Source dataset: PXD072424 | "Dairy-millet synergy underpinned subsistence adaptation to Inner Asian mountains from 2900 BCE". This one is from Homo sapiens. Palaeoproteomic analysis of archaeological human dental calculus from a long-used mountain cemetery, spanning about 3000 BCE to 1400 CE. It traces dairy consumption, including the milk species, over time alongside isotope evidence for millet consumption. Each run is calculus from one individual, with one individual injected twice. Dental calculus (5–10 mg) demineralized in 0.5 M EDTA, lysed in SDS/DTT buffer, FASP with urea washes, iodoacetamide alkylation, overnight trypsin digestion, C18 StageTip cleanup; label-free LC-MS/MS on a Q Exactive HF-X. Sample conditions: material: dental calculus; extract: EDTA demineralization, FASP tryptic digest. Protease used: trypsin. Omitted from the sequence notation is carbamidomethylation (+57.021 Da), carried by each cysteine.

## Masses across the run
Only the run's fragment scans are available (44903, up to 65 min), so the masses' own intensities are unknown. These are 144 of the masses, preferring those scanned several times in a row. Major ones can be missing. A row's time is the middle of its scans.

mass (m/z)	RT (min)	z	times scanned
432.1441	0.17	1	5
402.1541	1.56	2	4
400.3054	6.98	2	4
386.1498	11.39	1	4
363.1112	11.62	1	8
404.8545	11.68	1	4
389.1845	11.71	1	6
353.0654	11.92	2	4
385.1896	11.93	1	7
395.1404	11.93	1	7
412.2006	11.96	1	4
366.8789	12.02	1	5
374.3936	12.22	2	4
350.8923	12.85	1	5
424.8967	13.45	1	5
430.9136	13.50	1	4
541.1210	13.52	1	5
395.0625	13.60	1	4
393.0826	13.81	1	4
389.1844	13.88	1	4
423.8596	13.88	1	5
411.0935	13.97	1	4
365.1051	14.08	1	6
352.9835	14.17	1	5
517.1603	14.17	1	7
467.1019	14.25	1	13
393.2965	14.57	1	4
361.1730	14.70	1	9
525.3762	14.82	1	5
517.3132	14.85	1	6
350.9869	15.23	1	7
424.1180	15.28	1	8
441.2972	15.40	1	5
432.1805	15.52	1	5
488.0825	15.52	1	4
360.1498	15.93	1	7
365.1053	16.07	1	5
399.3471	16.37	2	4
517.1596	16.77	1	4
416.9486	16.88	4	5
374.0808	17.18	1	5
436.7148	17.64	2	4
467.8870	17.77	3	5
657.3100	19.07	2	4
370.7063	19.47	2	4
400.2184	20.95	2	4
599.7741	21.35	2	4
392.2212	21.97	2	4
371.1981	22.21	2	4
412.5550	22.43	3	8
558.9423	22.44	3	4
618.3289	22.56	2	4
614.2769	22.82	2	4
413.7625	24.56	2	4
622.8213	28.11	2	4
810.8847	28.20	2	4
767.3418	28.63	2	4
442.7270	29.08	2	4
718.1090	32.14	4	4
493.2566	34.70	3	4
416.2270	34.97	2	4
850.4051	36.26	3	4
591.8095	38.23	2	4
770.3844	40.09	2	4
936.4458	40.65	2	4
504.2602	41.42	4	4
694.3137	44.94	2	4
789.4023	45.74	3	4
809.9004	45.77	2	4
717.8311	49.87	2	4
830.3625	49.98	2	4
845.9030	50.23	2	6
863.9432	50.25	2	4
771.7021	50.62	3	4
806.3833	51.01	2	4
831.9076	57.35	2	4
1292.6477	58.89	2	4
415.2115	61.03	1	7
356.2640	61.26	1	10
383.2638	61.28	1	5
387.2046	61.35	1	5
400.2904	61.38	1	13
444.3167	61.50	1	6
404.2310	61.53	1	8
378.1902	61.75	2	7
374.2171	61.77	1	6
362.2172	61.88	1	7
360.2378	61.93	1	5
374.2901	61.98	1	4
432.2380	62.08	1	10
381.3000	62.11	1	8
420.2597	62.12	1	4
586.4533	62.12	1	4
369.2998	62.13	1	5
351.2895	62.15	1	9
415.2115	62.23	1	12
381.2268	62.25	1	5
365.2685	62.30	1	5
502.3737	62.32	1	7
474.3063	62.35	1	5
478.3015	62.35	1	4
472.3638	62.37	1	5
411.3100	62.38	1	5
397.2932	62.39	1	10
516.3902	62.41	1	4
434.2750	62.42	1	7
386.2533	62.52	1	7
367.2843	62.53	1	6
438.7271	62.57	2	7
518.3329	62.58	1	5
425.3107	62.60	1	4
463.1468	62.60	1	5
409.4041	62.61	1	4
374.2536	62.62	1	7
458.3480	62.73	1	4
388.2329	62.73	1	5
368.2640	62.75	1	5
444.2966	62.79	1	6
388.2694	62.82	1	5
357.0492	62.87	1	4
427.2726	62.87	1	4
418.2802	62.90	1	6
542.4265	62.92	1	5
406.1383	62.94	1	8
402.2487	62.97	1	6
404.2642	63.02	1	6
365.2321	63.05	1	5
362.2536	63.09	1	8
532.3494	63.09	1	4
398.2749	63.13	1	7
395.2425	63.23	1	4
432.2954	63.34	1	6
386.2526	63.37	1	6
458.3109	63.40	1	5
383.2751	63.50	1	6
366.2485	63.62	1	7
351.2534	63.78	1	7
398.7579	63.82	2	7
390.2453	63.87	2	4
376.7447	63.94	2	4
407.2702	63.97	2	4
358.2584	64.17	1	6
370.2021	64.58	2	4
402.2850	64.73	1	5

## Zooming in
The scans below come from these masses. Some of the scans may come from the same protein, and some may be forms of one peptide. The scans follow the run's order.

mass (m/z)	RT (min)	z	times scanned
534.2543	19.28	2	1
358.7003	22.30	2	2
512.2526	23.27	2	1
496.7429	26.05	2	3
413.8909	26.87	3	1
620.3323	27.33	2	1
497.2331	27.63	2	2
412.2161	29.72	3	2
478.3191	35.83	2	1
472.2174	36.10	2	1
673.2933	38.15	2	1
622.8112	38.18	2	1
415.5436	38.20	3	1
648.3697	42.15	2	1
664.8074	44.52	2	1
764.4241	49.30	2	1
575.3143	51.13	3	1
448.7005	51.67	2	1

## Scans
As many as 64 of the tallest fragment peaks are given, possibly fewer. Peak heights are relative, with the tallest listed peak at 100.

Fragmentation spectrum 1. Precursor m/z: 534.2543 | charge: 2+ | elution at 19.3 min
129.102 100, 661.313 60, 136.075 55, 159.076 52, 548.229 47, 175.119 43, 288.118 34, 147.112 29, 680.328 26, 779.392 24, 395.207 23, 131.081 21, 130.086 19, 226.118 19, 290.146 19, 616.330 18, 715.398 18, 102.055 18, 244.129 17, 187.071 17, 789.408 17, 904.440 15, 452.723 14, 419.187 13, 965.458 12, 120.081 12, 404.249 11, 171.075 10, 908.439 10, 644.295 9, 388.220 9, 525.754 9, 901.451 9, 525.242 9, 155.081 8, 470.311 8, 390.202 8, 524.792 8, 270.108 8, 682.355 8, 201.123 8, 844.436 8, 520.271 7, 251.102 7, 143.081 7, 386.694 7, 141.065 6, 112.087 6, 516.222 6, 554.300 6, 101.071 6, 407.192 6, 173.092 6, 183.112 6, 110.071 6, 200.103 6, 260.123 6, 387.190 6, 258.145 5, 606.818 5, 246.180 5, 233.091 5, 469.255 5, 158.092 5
Assigned peaks: {"175.119": "y1 +R", "290.146": "y2 +N(deam)", "419.187": "y3 +E", "548.229": "y4 +E", "661.313": "y5 +I", "789.408": "y6 +K", "395.207": "y6^2", "904.440": "y7 +N(deam)", "452.723": "y7^2", "407.192": "b3 +YN(deam)K", "520.271": "b4 +I", "158.092": "y1-NH3", "386.694": "y6-NH3^2", "251.102": "a2", "525.242": "p-H2O^2", "102.055": "immonium E", "112.087": "immonium R-NH3", "136.075": "immonium Y"}
Candidate: YN(deam)KIEEN(deam)R
Match confidence: 0.99

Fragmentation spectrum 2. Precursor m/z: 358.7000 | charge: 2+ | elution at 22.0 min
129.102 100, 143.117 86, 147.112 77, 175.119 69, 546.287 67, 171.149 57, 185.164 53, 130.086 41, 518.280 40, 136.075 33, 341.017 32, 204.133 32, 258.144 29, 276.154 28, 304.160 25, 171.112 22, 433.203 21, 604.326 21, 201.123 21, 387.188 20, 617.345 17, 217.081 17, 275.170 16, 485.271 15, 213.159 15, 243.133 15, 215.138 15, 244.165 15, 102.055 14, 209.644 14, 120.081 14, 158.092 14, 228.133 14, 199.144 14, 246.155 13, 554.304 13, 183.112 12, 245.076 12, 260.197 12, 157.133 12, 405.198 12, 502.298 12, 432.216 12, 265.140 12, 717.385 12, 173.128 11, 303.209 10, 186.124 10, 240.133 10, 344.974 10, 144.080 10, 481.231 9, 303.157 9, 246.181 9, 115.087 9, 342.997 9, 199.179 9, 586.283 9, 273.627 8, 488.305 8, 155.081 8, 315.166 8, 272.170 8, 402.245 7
Assigned peaks: {"147.112": "y1 +K", "433.203": "y4 +GNN(deam)", "546.287": "y5 +L", "171.112": "b2 +LG", "129.102": "y1-H2O", "130.086": "y1-NH3", "265.140": "y5-NH3^2", "586.283": "y6-NH3", "143.117": "a2", "228.133": "internal GLG"}
Candidate: LGLGNN(deam)K
Match confidence: 0.80
Alternative assignments: LGLGN(deam)NK - 0.15

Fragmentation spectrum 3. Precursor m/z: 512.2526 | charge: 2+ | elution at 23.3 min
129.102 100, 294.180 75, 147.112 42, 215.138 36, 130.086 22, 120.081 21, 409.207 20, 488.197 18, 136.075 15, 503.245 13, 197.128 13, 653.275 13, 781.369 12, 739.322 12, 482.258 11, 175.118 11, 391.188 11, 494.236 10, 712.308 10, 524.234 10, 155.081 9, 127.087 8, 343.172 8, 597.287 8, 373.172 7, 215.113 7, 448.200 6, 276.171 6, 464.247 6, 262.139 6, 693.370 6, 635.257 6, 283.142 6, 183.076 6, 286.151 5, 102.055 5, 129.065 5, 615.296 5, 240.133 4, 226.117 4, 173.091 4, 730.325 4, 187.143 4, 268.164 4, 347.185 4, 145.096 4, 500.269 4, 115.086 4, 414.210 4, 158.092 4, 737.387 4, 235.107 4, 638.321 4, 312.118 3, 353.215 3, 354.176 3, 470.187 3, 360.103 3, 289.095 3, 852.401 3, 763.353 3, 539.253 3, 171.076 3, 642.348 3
Assigned peaks: {"147.112": "y1 +K", "294.180": "y2 +F", "409.207": "y3 +D", "524.234": "y4 +N(deam)", "653.275": "y5 +E", "781.369": "y6 +K", "391.188": "y6^2", "500.269": "b4", "615.296": "b5 +N(deam)", "730.325": "b6 +D", "129.102": "y1-H2O", "130.086": "y1-NH3", "276.171": "y2-H2O", "763.353": "y6-H2O", "353.215": "b3-H2O", "482.258": "b4-H2O", "597.287": "b5-H2O", "712.308": "b6-H2O", "102.055": "a1", "215.138": "a2", "503.245": "p-H2O^2", "360.103": "internal EN(deam)D", "373.172": "internal KEN(deam)", "488.197": "internal KEN(deam)D", "120.081": "immonium F"}
Candidate: EIKEN(deam)DFK
Match confidence: 0.99

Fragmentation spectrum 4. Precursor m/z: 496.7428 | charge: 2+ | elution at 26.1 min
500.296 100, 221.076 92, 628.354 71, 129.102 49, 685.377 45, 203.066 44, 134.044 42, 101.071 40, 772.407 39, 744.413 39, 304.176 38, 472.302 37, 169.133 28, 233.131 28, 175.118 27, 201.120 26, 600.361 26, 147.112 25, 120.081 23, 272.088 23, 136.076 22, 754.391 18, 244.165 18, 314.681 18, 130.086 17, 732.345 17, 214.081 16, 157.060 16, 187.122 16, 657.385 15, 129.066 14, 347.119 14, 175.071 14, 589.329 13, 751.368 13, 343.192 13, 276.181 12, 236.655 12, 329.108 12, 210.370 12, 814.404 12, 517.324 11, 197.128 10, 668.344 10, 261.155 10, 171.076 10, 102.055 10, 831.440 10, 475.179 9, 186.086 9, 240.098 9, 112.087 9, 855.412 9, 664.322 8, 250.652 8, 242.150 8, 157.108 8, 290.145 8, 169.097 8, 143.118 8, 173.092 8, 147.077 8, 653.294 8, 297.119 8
Assigned peaks: none made
Candidate: no confident match

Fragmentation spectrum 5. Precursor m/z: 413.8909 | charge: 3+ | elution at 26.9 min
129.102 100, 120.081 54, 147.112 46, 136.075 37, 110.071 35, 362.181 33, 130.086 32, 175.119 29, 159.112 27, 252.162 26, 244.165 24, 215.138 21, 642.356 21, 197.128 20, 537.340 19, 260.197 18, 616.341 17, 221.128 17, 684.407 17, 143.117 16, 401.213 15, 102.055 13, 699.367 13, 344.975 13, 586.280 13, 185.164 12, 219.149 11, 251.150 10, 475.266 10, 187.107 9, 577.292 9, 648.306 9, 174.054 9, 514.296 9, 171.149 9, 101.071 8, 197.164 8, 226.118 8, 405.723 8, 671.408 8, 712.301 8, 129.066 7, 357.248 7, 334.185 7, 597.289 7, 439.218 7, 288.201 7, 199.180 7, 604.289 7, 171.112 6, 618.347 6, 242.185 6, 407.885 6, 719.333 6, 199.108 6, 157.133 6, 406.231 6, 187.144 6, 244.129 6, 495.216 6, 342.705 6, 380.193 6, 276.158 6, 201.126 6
Assigned peaks: {"147.112": "y1 +K", "260.197": "y2 +L", "252.162": "y4^2 +N(deam)K", "618.347": "y5 +N(deam)", "380.193": "b3 +EIH", "129.102": "y1-H2O", "130.086": "y1-NH3", "242.185": "y2-H2O", "362.181": "b3-H2O", "475.266": "b4-H2O", "719.333": "b6-H2O", "102.055": "a1", "215.138": "a2", "407.885": "p-H2O^3", "495.216": "internal HLEN(deam)", "110.071": "immonium H"}
Candidate: EIHLEN(deam)N(deam)KLK
Match confidence: 0.98

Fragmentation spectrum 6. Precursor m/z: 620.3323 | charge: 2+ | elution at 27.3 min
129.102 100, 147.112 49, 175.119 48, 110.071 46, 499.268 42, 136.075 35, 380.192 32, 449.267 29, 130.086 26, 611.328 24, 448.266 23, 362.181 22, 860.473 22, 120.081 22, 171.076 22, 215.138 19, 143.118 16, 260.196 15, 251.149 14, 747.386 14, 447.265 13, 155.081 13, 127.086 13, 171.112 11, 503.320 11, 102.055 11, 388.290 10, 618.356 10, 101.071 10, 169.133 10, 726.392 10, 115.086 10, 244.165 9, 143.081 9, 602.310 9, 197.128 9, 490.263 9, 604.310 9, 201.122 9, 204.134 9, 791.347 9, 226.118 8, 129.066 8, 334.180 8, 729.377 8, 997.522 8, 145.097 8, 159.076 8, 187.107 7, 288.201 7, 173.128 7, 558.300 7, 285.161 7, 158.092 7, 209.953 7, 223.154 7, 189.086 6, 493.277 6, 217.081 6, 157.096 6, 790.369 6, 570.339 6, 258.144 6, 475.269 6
Same neutral mass as scan 5, in a different charge state and at about the same time. The peaks in common include that scan's b3, y1 and y2.
Assigned peaks: {"147.112": "y1 +K", "260.196": "y2 +L", "388.290": "y3 +K", "503.320": "y4 +N(deam)", "747.386": "y6 +EN(deam)", "860.473": "y7 +L", "997.522": "y8 +H", "499.268": "y8^2", "380.192": "b3 +EIH", "493.277": "b4 +L", "129.102": "y1-H2O", "130.086": "y1-NH3", "729.377": "y6-H2O", "490.263": "y8-H2O^2", "362.181": "b3-H2O", "475.269": "b4-H2O", "604.310": "b5-H2O", "102.055": "a1", "215.138": "a2", "611.328": "p-H2O^2", "223.154": "internal IH-CO", "251.149": "internal IH", "110.071": "immonium H"}
Candidate: EIHLEN(deam)N(deam)KLK
Match confidence: 0.99

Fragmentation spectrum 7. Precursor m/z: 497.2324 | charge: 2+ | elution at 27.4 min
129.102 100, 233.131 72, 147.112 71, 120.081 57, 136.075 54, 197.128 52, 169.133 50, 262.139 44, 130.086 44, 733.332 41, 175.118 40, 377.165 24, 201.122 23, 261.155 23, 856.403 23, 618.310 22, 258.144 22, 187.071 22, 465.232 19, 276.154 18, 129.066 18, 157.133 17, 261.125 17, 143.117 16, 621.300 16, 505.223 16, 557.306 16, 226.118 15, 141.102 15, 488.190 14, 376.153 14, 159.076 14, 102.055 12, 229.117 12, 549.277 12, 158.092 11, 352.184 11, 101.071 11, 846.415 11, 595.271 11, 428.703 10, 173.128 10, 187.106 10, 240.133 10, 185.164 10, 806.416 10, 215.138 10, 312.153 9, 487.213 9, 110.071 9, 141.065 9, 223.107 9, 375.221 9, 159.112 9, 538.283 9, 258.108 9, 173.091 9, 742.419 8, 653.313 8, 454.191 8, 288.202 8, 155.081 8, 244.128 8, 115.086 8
Assigned peaks: {"147.112": "y1 +K", "262.139": "y2 +N(deam)", "377.165": "y3 +N(deam)", "505.223": "y4 +Q", "618.310": "y5 +L", "733.332": "y6 +D", "846.415": "y7 +L", "261.125": "b2 +M(ox)L", "376.153": "b3 +D", "129.102": "y1-H2O", "130.086": "y1-NH3", "244.128": "y2-H2O", "487.213": "y4-H2O", "197.128": "b2-CH4SO", "312.153": "b3-CH4SO", "233.131": "a2", "465.232": "p-CH4SO^2", "101.071": "immonium Q"}
Candidate: M(ox)LDLQN(deam)N(deam)K
Match confidence: 0.99

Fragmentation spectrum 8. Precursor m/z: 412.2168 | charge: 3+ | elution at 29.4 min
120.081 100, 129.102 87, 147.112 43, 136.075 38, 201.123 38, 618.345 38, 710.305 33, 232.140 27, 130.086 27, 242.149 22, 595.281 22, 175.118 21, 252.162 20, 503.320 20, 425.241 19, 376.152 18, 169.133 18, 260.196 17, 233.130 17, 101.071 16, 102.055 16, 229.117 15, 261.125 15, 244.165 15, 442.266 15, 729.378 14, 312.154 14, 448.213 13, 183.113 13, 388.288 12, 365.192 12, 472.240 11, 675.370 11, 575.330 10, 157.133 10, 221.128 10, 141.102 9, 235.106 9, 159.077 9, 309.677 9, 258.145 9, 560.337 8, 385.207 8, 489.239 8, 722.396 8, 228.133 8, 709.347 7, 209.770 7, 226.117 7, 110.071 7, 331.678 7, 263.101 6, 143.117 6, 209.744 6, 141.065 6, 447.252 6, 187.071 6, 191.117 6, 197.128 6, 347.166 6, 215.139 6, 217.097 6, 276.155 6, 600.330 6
Compared with scan 7, this peptide measures about 241.18 Da heavier. Recurring here: scan 7's b2, b3 and y1. Shifted by that mass: scan 7's y2 to 503.320 (y4 here), y3 to 618.345 (y5 here).
Assigned peaks: {"147.112": "y1 +K", "260.196": "y2 +I", "388.288": "y3 +K", "503.320": "y4 +N(deam)", "252.162": "y4^2", "618.345": "y5 +N(deam)", "309.677": "y5^2", "261.125": "b2 +M(ox)L", "376.152": "b3 +D", "489.239": "b4 +L", "129.102": "y1-H2O", "130.086": "y1-NH3", "729.378": "y6-NH3", "365.192": "y6-NH3^2", "197.128": "b2-CH4SO", "312.154": "b3-CH4SO", "425.241": "b4-CH4SO", "233.130": "a2", "472.240": "internal N(deam)N(deam)KI", "101.071": "immonium Q"}
Candidate: M(ox)LDLQN(deam)N(deam)KIK
Match confidence: 0.99

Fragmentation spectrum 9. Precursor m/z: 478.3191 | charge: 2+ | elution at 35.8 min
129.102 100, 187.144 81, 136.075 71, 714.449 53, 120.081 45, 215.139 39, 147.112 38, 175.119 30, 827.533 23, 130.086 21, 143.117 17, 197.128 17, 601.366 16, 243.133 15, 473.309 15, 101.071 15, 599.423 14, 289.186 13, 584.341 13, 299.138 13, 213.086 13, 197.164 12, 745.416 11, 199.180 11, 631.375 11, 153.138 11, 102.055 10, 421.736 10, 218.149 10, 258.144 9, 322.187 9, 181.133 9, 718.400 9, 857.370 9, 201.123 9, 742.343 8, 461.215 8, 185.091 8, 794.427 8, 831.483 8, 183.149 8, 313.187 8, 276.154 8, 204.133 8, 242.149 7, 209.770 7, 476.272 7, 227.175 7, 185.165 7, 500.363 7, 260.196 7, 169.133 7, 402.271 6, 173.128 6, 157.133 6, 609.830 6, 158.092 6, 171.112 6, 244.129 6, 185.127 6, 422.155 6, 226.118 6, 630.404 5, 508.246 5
Assigned peaks: {"175.119": "y1 +R", "599.423": "y5", "714.449": "y6 +N(deam)", "827.533": "y7 +I", "158.092": "y1-NH3"}
Candidate: KIN(deam)VIVLR
Match confidence: 0.90

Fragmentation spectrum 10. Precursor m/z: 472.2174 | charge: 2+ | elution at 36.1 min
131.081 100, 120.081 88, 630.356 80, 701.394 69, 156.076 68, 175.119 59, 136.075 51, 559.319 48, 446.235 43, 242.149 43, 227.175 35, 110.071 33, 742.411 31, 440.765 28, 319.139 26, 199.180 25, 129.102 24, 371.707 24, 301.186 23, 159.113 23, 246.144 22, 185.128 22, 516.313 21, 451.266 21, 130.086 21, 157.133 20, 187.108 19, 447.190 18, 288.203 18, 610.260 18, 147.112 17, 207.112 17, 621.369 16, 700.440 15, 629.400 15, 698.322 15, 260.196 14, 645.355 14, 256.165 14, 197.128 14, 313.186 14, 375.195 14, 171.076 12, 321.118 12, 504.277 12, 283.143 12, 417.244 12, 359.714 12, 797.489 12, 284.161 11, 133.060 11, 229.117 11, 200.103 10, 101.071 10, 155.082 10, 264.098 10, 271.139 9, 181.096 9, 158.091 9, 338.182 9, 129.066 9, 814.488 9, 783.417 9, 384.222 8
Assigned peaks: {"156.076": "y1 +H", "319.139": "y2 +Y", "610.260": "y5 +YGA", "187.108": "b2 +VS", "159.113": "a2", "110.071": "immonium H", "120.081": "immonium F", "136.075": "immonium Y"}
Candidate: VSFYGAYH
Match confidence: 0.80
Alternative assignments: anything else - 0.20

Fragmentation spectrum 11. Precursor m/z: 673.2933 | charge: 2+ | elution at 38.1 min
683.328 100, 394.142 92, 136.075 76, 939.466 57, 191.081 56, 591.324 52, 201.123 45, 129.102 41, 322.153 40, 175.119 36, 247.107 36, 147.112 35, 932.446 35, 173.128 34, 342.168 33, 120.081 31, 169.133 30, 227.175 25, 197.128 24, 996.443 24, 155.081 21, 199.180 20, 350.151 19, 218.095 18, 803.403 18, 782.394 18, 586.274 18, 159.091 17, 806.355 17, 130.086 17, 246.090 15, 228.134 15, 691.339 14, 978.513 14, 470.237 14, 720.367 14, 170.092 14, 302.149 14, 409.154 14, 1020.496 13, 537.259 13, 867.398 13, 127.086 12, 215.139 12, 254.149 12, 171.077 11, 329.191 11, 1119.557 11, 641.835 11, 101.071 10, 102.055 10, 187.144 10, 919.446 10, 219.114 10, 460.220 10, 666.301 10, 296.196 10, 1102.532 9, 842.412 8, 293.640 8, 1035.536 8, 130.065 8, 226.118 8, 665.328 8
Assigned peaks: {"175.119": "y1 +R", "591.324": "y5", "720.367": "y6 +Q(deam)", "867.398": "y7 +M(ox)", "996.443": "y8 +E", "350.151": "b2 +YW", "803.403": "y7-CH4SO", "932.446": "y8-CH4SO", "322.153": "a2", "102.055": "immonium E", "120.081": "immonium F", "136.075": "immonium Y", "159.091": "immonium W"}
Candidate: YWEM(ox)Q(deam)PATFR
Match confidence: 0.65
Alternative assignments: anything else - 0.35

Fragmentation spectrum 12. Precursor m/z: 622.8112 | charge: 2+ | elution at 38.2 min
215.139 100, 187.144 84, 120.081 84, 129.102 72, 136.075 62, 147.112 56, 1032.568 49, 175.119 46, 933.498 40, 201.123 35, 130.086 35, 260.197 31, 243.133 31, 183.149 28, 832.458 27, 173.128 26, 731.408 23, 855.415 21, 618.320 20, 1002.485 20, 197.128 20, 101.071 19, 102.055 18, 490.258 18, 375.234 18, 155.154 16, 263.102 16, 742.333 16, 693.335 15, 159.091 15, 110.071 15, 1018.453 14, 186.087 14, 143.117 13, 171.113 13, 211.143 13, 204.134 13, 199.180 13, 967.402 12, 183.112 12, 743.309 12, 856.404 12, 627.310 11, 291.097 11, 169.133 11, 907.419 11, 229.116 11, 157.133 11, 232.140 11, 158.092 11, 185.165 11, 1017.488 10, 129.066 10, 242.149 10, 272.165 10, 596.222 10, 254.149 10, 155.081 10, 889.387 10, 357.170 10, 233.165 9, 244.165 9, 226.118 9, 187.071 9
Assigned peaks: {"147.112": "y1 +K", "260.197": "y2 +L", "490.258": "y4 +N(deam)D", "627.310": "y5 +H", "742.333": "y6 +D", "855.415": "y7 +L", "1002.485": "y8 +F", "243.133": "b2 +EL", "618.320": "b5 +FLD", "129.102": "y1-H2O", "130.086": "y1-NH3", "967.402": "b8-H2O", "102.055": "a1", "215.139": "a2", "110.071": "immonium H", "120.081": "immonium F"}
Candidate: ELFLDHN(deam)DLK
Match confidence: 0.95

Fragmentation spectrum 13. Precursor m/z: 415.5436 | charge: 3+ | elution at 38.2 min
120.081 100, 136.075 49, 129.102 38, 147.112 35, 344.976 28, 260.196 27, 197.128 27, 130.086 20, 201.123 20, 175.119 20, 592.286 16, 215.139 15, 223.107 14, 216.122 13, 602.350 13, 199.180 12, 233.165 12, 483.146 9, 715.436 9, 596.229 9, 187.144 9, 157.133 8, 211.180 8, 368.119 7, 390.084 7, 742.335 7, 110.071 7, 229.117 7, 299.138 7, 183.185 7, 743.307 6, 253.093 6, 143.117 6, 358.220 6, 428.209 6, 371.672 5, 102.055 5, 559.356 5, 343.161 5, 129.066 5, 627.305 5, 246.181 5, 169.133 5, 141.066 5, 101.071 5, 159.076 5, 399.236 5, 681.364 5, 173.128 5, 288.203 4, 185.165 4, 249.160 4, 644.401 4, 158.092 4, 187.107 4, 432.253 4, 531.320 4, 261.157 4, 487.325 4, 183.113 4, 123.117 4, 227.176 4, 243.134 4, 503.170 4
Same neutral mass as scan 12, in a different charge state and at about the same time. The peaks in common include that scan's b2, y1, y2, y5 and y6.
Assigned peaks: {"147.112": "y1 +K", "260.196": "y2 +L", "627.305": "y5 +HN(deam)D", "742.335": "y6 +D", "371.672": "y6^2", "428.209": "y7^2 +L", "243.134": "b2 +EL", "129.102": "y1-H2O", "130.086": "y1-NH3", "102.055": "a1", "215.139": "a2", "368.119": "internal DHN(deam)", "483.146": "internal DHN(deam)D", "110.071": "immonium H", "120.081": "immonium F"}
Candidate: ELFLDHN(deam)DLK
Match confidence: 0.95

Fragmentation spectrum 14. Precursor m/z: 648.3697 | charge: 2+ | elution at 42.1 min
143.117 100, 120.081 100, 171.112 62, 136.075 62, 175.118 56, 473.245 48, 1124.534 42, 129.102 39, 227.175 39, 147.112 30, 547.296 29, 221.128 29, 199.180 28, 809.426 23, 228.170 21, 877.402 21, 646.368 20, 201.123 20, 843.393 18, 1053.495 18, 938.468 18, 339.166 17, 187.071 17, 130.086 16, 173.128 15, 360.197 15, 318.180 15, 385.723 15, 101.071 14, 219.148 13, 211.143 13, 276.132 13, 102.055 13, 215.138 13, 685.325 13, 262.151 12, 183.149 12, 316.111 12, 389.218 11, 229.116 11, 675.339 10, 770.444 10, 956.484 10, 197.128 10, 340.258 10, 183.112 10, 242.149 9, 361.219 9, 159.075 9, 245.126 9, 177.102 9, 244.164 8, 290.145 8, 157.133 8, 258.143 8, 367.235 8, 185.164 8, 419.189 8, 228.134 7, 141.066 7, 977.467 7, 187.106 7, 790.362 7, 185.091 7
Assigned peaks: {"175.118": "y1 +R", "473.245": "y4 +PSN", "685.325": "y6 +PD", "843.393": "y8 +SA", "956.484": "y9 +I", "227.175": "b2 +LL", "340.258": "b3 +I", "938.468": "y9-H2O", "199.180": "a2"}
Candidate: LLIISAPDPSNR
Match confidence: 0.85
Alternative assignments: anything else - 0.15

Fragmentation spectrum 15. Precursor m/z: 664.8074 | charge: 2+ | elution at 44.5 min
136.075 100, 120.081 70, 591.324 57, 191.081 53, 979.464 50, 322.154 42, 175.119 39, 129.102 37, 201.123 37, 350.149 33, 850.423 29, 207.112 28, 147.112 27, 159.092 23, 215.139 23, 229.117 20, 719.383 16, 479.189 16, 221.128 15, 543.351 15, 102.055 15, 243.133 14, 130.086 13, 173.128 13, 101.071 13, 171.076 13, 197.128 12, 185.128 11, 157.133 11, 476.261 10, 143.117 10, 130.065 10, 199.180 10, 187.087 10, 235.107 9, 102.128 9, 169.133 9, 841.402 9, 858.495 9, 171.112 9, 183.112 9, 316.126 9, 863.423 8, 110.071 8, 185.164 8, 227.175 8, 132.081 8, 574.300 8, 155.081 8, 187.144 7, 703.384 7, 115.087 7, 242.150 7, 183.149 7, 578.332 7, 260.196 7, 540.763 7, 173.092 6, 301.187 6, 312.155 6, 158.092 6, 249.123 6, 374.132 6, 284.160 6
Assigned peaks: {"175.119": "y1 +R", "591.324": "y5", "719.383": "y6 +Q", "850.423": "y7 +M", "979.464": "y8 +E", "350.149": "b2 +YW", "479.189": "b3 +E", "158.092": "y1-NH3", "476.261": "y4-H2O", "574.300": "y5-NH3", "322.154": "a2", "155.081": "internal AT-H2O", "173.092": "internal AT", "221.128": "internal TF-CO", "249.123": "internal TF", "101.071": "immonium Q", "102.055": "immonium E", "120.081": "immonium F", "136.075": "immonium Y", "159.092": "immonium W"}
Candidate: YWEMQPATFR
Match confidence: 0.98

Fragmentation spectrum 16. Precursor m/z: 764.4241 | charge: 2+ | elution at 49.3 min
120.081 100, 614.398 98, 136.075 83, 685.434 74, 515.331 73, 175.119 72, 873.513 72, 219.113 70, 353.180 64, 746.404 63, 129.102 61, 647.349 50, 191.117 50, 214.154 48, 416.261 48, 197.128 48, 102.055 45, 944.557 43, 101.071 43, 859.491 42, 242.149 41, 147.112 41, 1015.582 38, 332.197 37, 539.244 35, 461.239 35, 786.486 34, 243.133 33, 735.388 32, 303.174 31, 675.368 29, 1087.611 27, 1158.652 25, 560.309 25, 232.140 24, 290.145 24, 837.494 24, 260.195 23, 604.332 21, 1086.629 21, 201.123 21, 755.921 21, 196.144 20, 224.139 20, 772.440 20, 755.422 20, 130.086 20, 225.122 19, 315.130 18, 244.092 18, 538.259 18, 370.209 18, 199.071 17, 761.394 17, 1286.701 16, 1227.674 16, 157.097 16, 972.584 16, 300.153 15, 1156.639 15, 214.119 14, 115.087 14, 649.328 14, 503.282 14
Assigned peaks: {"147.112": "y1 +K", "260.195": "y2 +L", "503.282": "y4 +QN(deam)", "604.332": "y5 +T", "675.368": "y6 +A", "746.404": "y7 +A", "859.491": "y8 +L", "972.584": "y9 +I", "1087.611": "y10 +D", "1158.652": "y11 +A", "1286.701": "y12 +Q", "242.149": "b2 +QL", "370.209": "b3 +Q", "129.102": "y1-H2O", "130.086": "y1-NH3", "224.139": "b2-H2O", "225.122": "b2-NH3", "353.180": "b3-NH3", "538.259": "b5-H2O", "539.244": "b5-NH3", "101.071": "a1", "214.154": "a2", "755.422": "p-H2O^2", "755.921": "p-NH3^2", "315.130": "internal QAD"}
Candidate: QLQADILAATQN(deam)LK
Match confidence: 0.60
Alternative assignments: QLQADILAATQ(deam)NLK - 0.35

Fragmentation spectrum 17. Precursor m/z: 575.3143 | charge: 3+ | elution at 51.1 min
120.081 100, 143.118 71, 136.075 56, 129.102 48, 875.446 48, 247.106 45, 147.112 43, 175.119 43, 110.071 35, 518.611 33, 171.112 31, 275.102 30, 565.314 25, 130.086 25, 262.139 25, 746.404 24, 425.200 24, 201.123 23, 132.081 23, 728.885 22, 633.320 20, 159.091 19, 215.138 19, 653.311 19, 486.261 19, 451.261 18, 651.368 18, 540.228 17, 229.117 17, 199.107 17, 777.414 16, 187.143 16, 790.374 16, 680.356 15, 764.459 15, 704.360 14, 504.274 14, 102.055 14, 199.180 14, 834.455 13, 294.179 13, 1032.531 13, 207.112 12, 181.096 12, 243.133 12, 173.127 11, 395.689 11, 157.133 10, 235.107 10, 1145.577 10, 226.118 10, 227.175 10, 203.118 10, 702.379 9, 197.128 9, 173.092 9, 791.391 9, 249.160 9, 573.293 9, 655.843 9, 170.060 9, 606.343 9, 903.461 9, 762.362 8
Assigned peaks: {"147.112": "y1 +K", "262.139": "y2 +N(deam)", "425.200": "y3 +Y", "540.228": "y4 +D", "653.311": "y5 +L", "790.374": "y6 +H", "395.689": "y6^2", "903.461": "y7 +L", "1145.577": "y9 +LE", "573.293": "y9^2", "680.356": "y11^2 +TL", "728.885": "y12^2 +P", "486.261": "y12^3", "777.414": "y13^2 +P", "518.611": "y13^3", "171.112": "b2 +GL", "129.102": "y1-H2O", "130.086": "y1-NH3", "143.118": "a2", "651.368": "internal PPTLLE", "102.055": "immonium E", "110.071": "immonium H", "136.075": "immonium Y"}
Candidate: GLPPTLLELHLDYN(deam)K
Match confidence: 0.99

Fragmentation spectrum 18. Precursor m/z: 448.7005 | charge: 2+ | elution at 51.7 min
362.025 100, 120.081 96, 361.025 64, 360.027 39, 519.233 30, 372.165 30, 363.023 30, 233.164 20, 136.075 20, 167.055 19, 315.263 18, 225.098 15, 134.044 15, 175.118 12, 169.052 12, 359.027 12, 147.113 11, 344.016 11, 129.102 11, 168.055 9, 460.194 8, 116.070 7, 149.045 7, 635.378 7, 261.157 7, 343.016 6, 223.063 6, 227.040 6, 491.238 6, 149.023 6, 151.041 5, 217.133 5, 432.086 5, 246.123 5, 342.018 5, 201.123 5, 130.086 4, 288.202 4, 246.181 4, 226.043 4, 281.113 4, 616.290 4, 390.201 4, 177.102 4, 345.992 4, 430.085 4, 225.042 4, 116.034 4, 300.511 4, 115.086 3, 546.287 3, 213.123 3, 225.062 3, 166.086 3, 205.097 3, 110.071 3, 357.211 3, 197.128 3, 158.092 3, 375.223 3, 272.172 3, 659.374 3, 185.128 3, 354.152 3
Assigned peaks: {"134.044": "y1 +D", "281.113": "y2 +F", "225.098": "b2 +SH", "372.165": "b3 +F", "519.233": "b4 +F", "616.290": "b5 +P", "116.034": "y1-H2O", "354.152": "b3-H2O", "491.238": "a4", "110.071": "immonium H", "120.081": "immonium F"}
Candidate: SHFFPFD
Match confidence: 0.95

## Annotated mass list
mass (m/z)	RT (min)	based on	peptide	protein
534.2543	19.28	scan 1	YN(deam)KIEEN(deam)R	ECM2
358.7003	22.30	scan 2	LGLGNN(deam)K (site uncertain)	ASPN
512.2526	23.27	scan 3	EIKEN(deam)DFK	ASPN
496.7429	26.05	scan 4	unknown	-
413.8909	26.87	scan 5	EIHLEN(deam)N(deam)KLK	ASPN
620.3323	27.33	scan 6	EIHLEN(deam)N(deam)KLK	ASPN
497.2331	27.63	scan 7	M(ox)LDLQN(deam)N(deam)K	ASPN
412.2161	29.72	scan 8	M(ox)LDLQN(deam)N(deam)KIK	ASPN
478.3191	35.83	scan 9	KIN(deam)VIVLR	ECM2
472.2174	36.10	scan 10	VSFYGAYH (uncertain)	ECM2, if the peptide is right
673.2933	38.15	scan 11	YWEM(ox)Q(deam)PATFR (uncertain)	ASPN, if the peptide is right
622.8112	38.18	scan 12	ELFLDHN(deam)DLK	ECM2
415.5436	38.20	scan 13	ELFLDHN(deam)DLK	ECM2
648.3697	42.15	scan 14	LLIISAPDPSNR	SRPX2
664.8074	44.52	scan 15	YWEMQPATFR	ASPN
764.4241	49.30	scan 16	QLQADILAATQN(deam)LK (site uncertain)	TMEM119
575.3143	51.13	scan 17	GLPPTLLELHLDYN(deam)K	ASPN
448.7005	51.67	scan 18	SHFFPFD	ASPN

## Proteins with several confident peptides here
- Scans 1, 9, 12 and 13: 3 peptides of Extracellular matrix protein 2 (ECM2, O94769). These scans cover residues 510-525 and 612-621 of its 699 residues. Scan 10 may belong here too.
- Scans 2, 3, 5, 6, 7, 8, 15, 17 and 18: 8 peptides of Asporin (ASPN, Q9BXN1). These scans cover residues 64-70, 106-123, 238-252, 270-276, 293-302 and 356-365 of its 380 residues. Scan 11 may belong here too.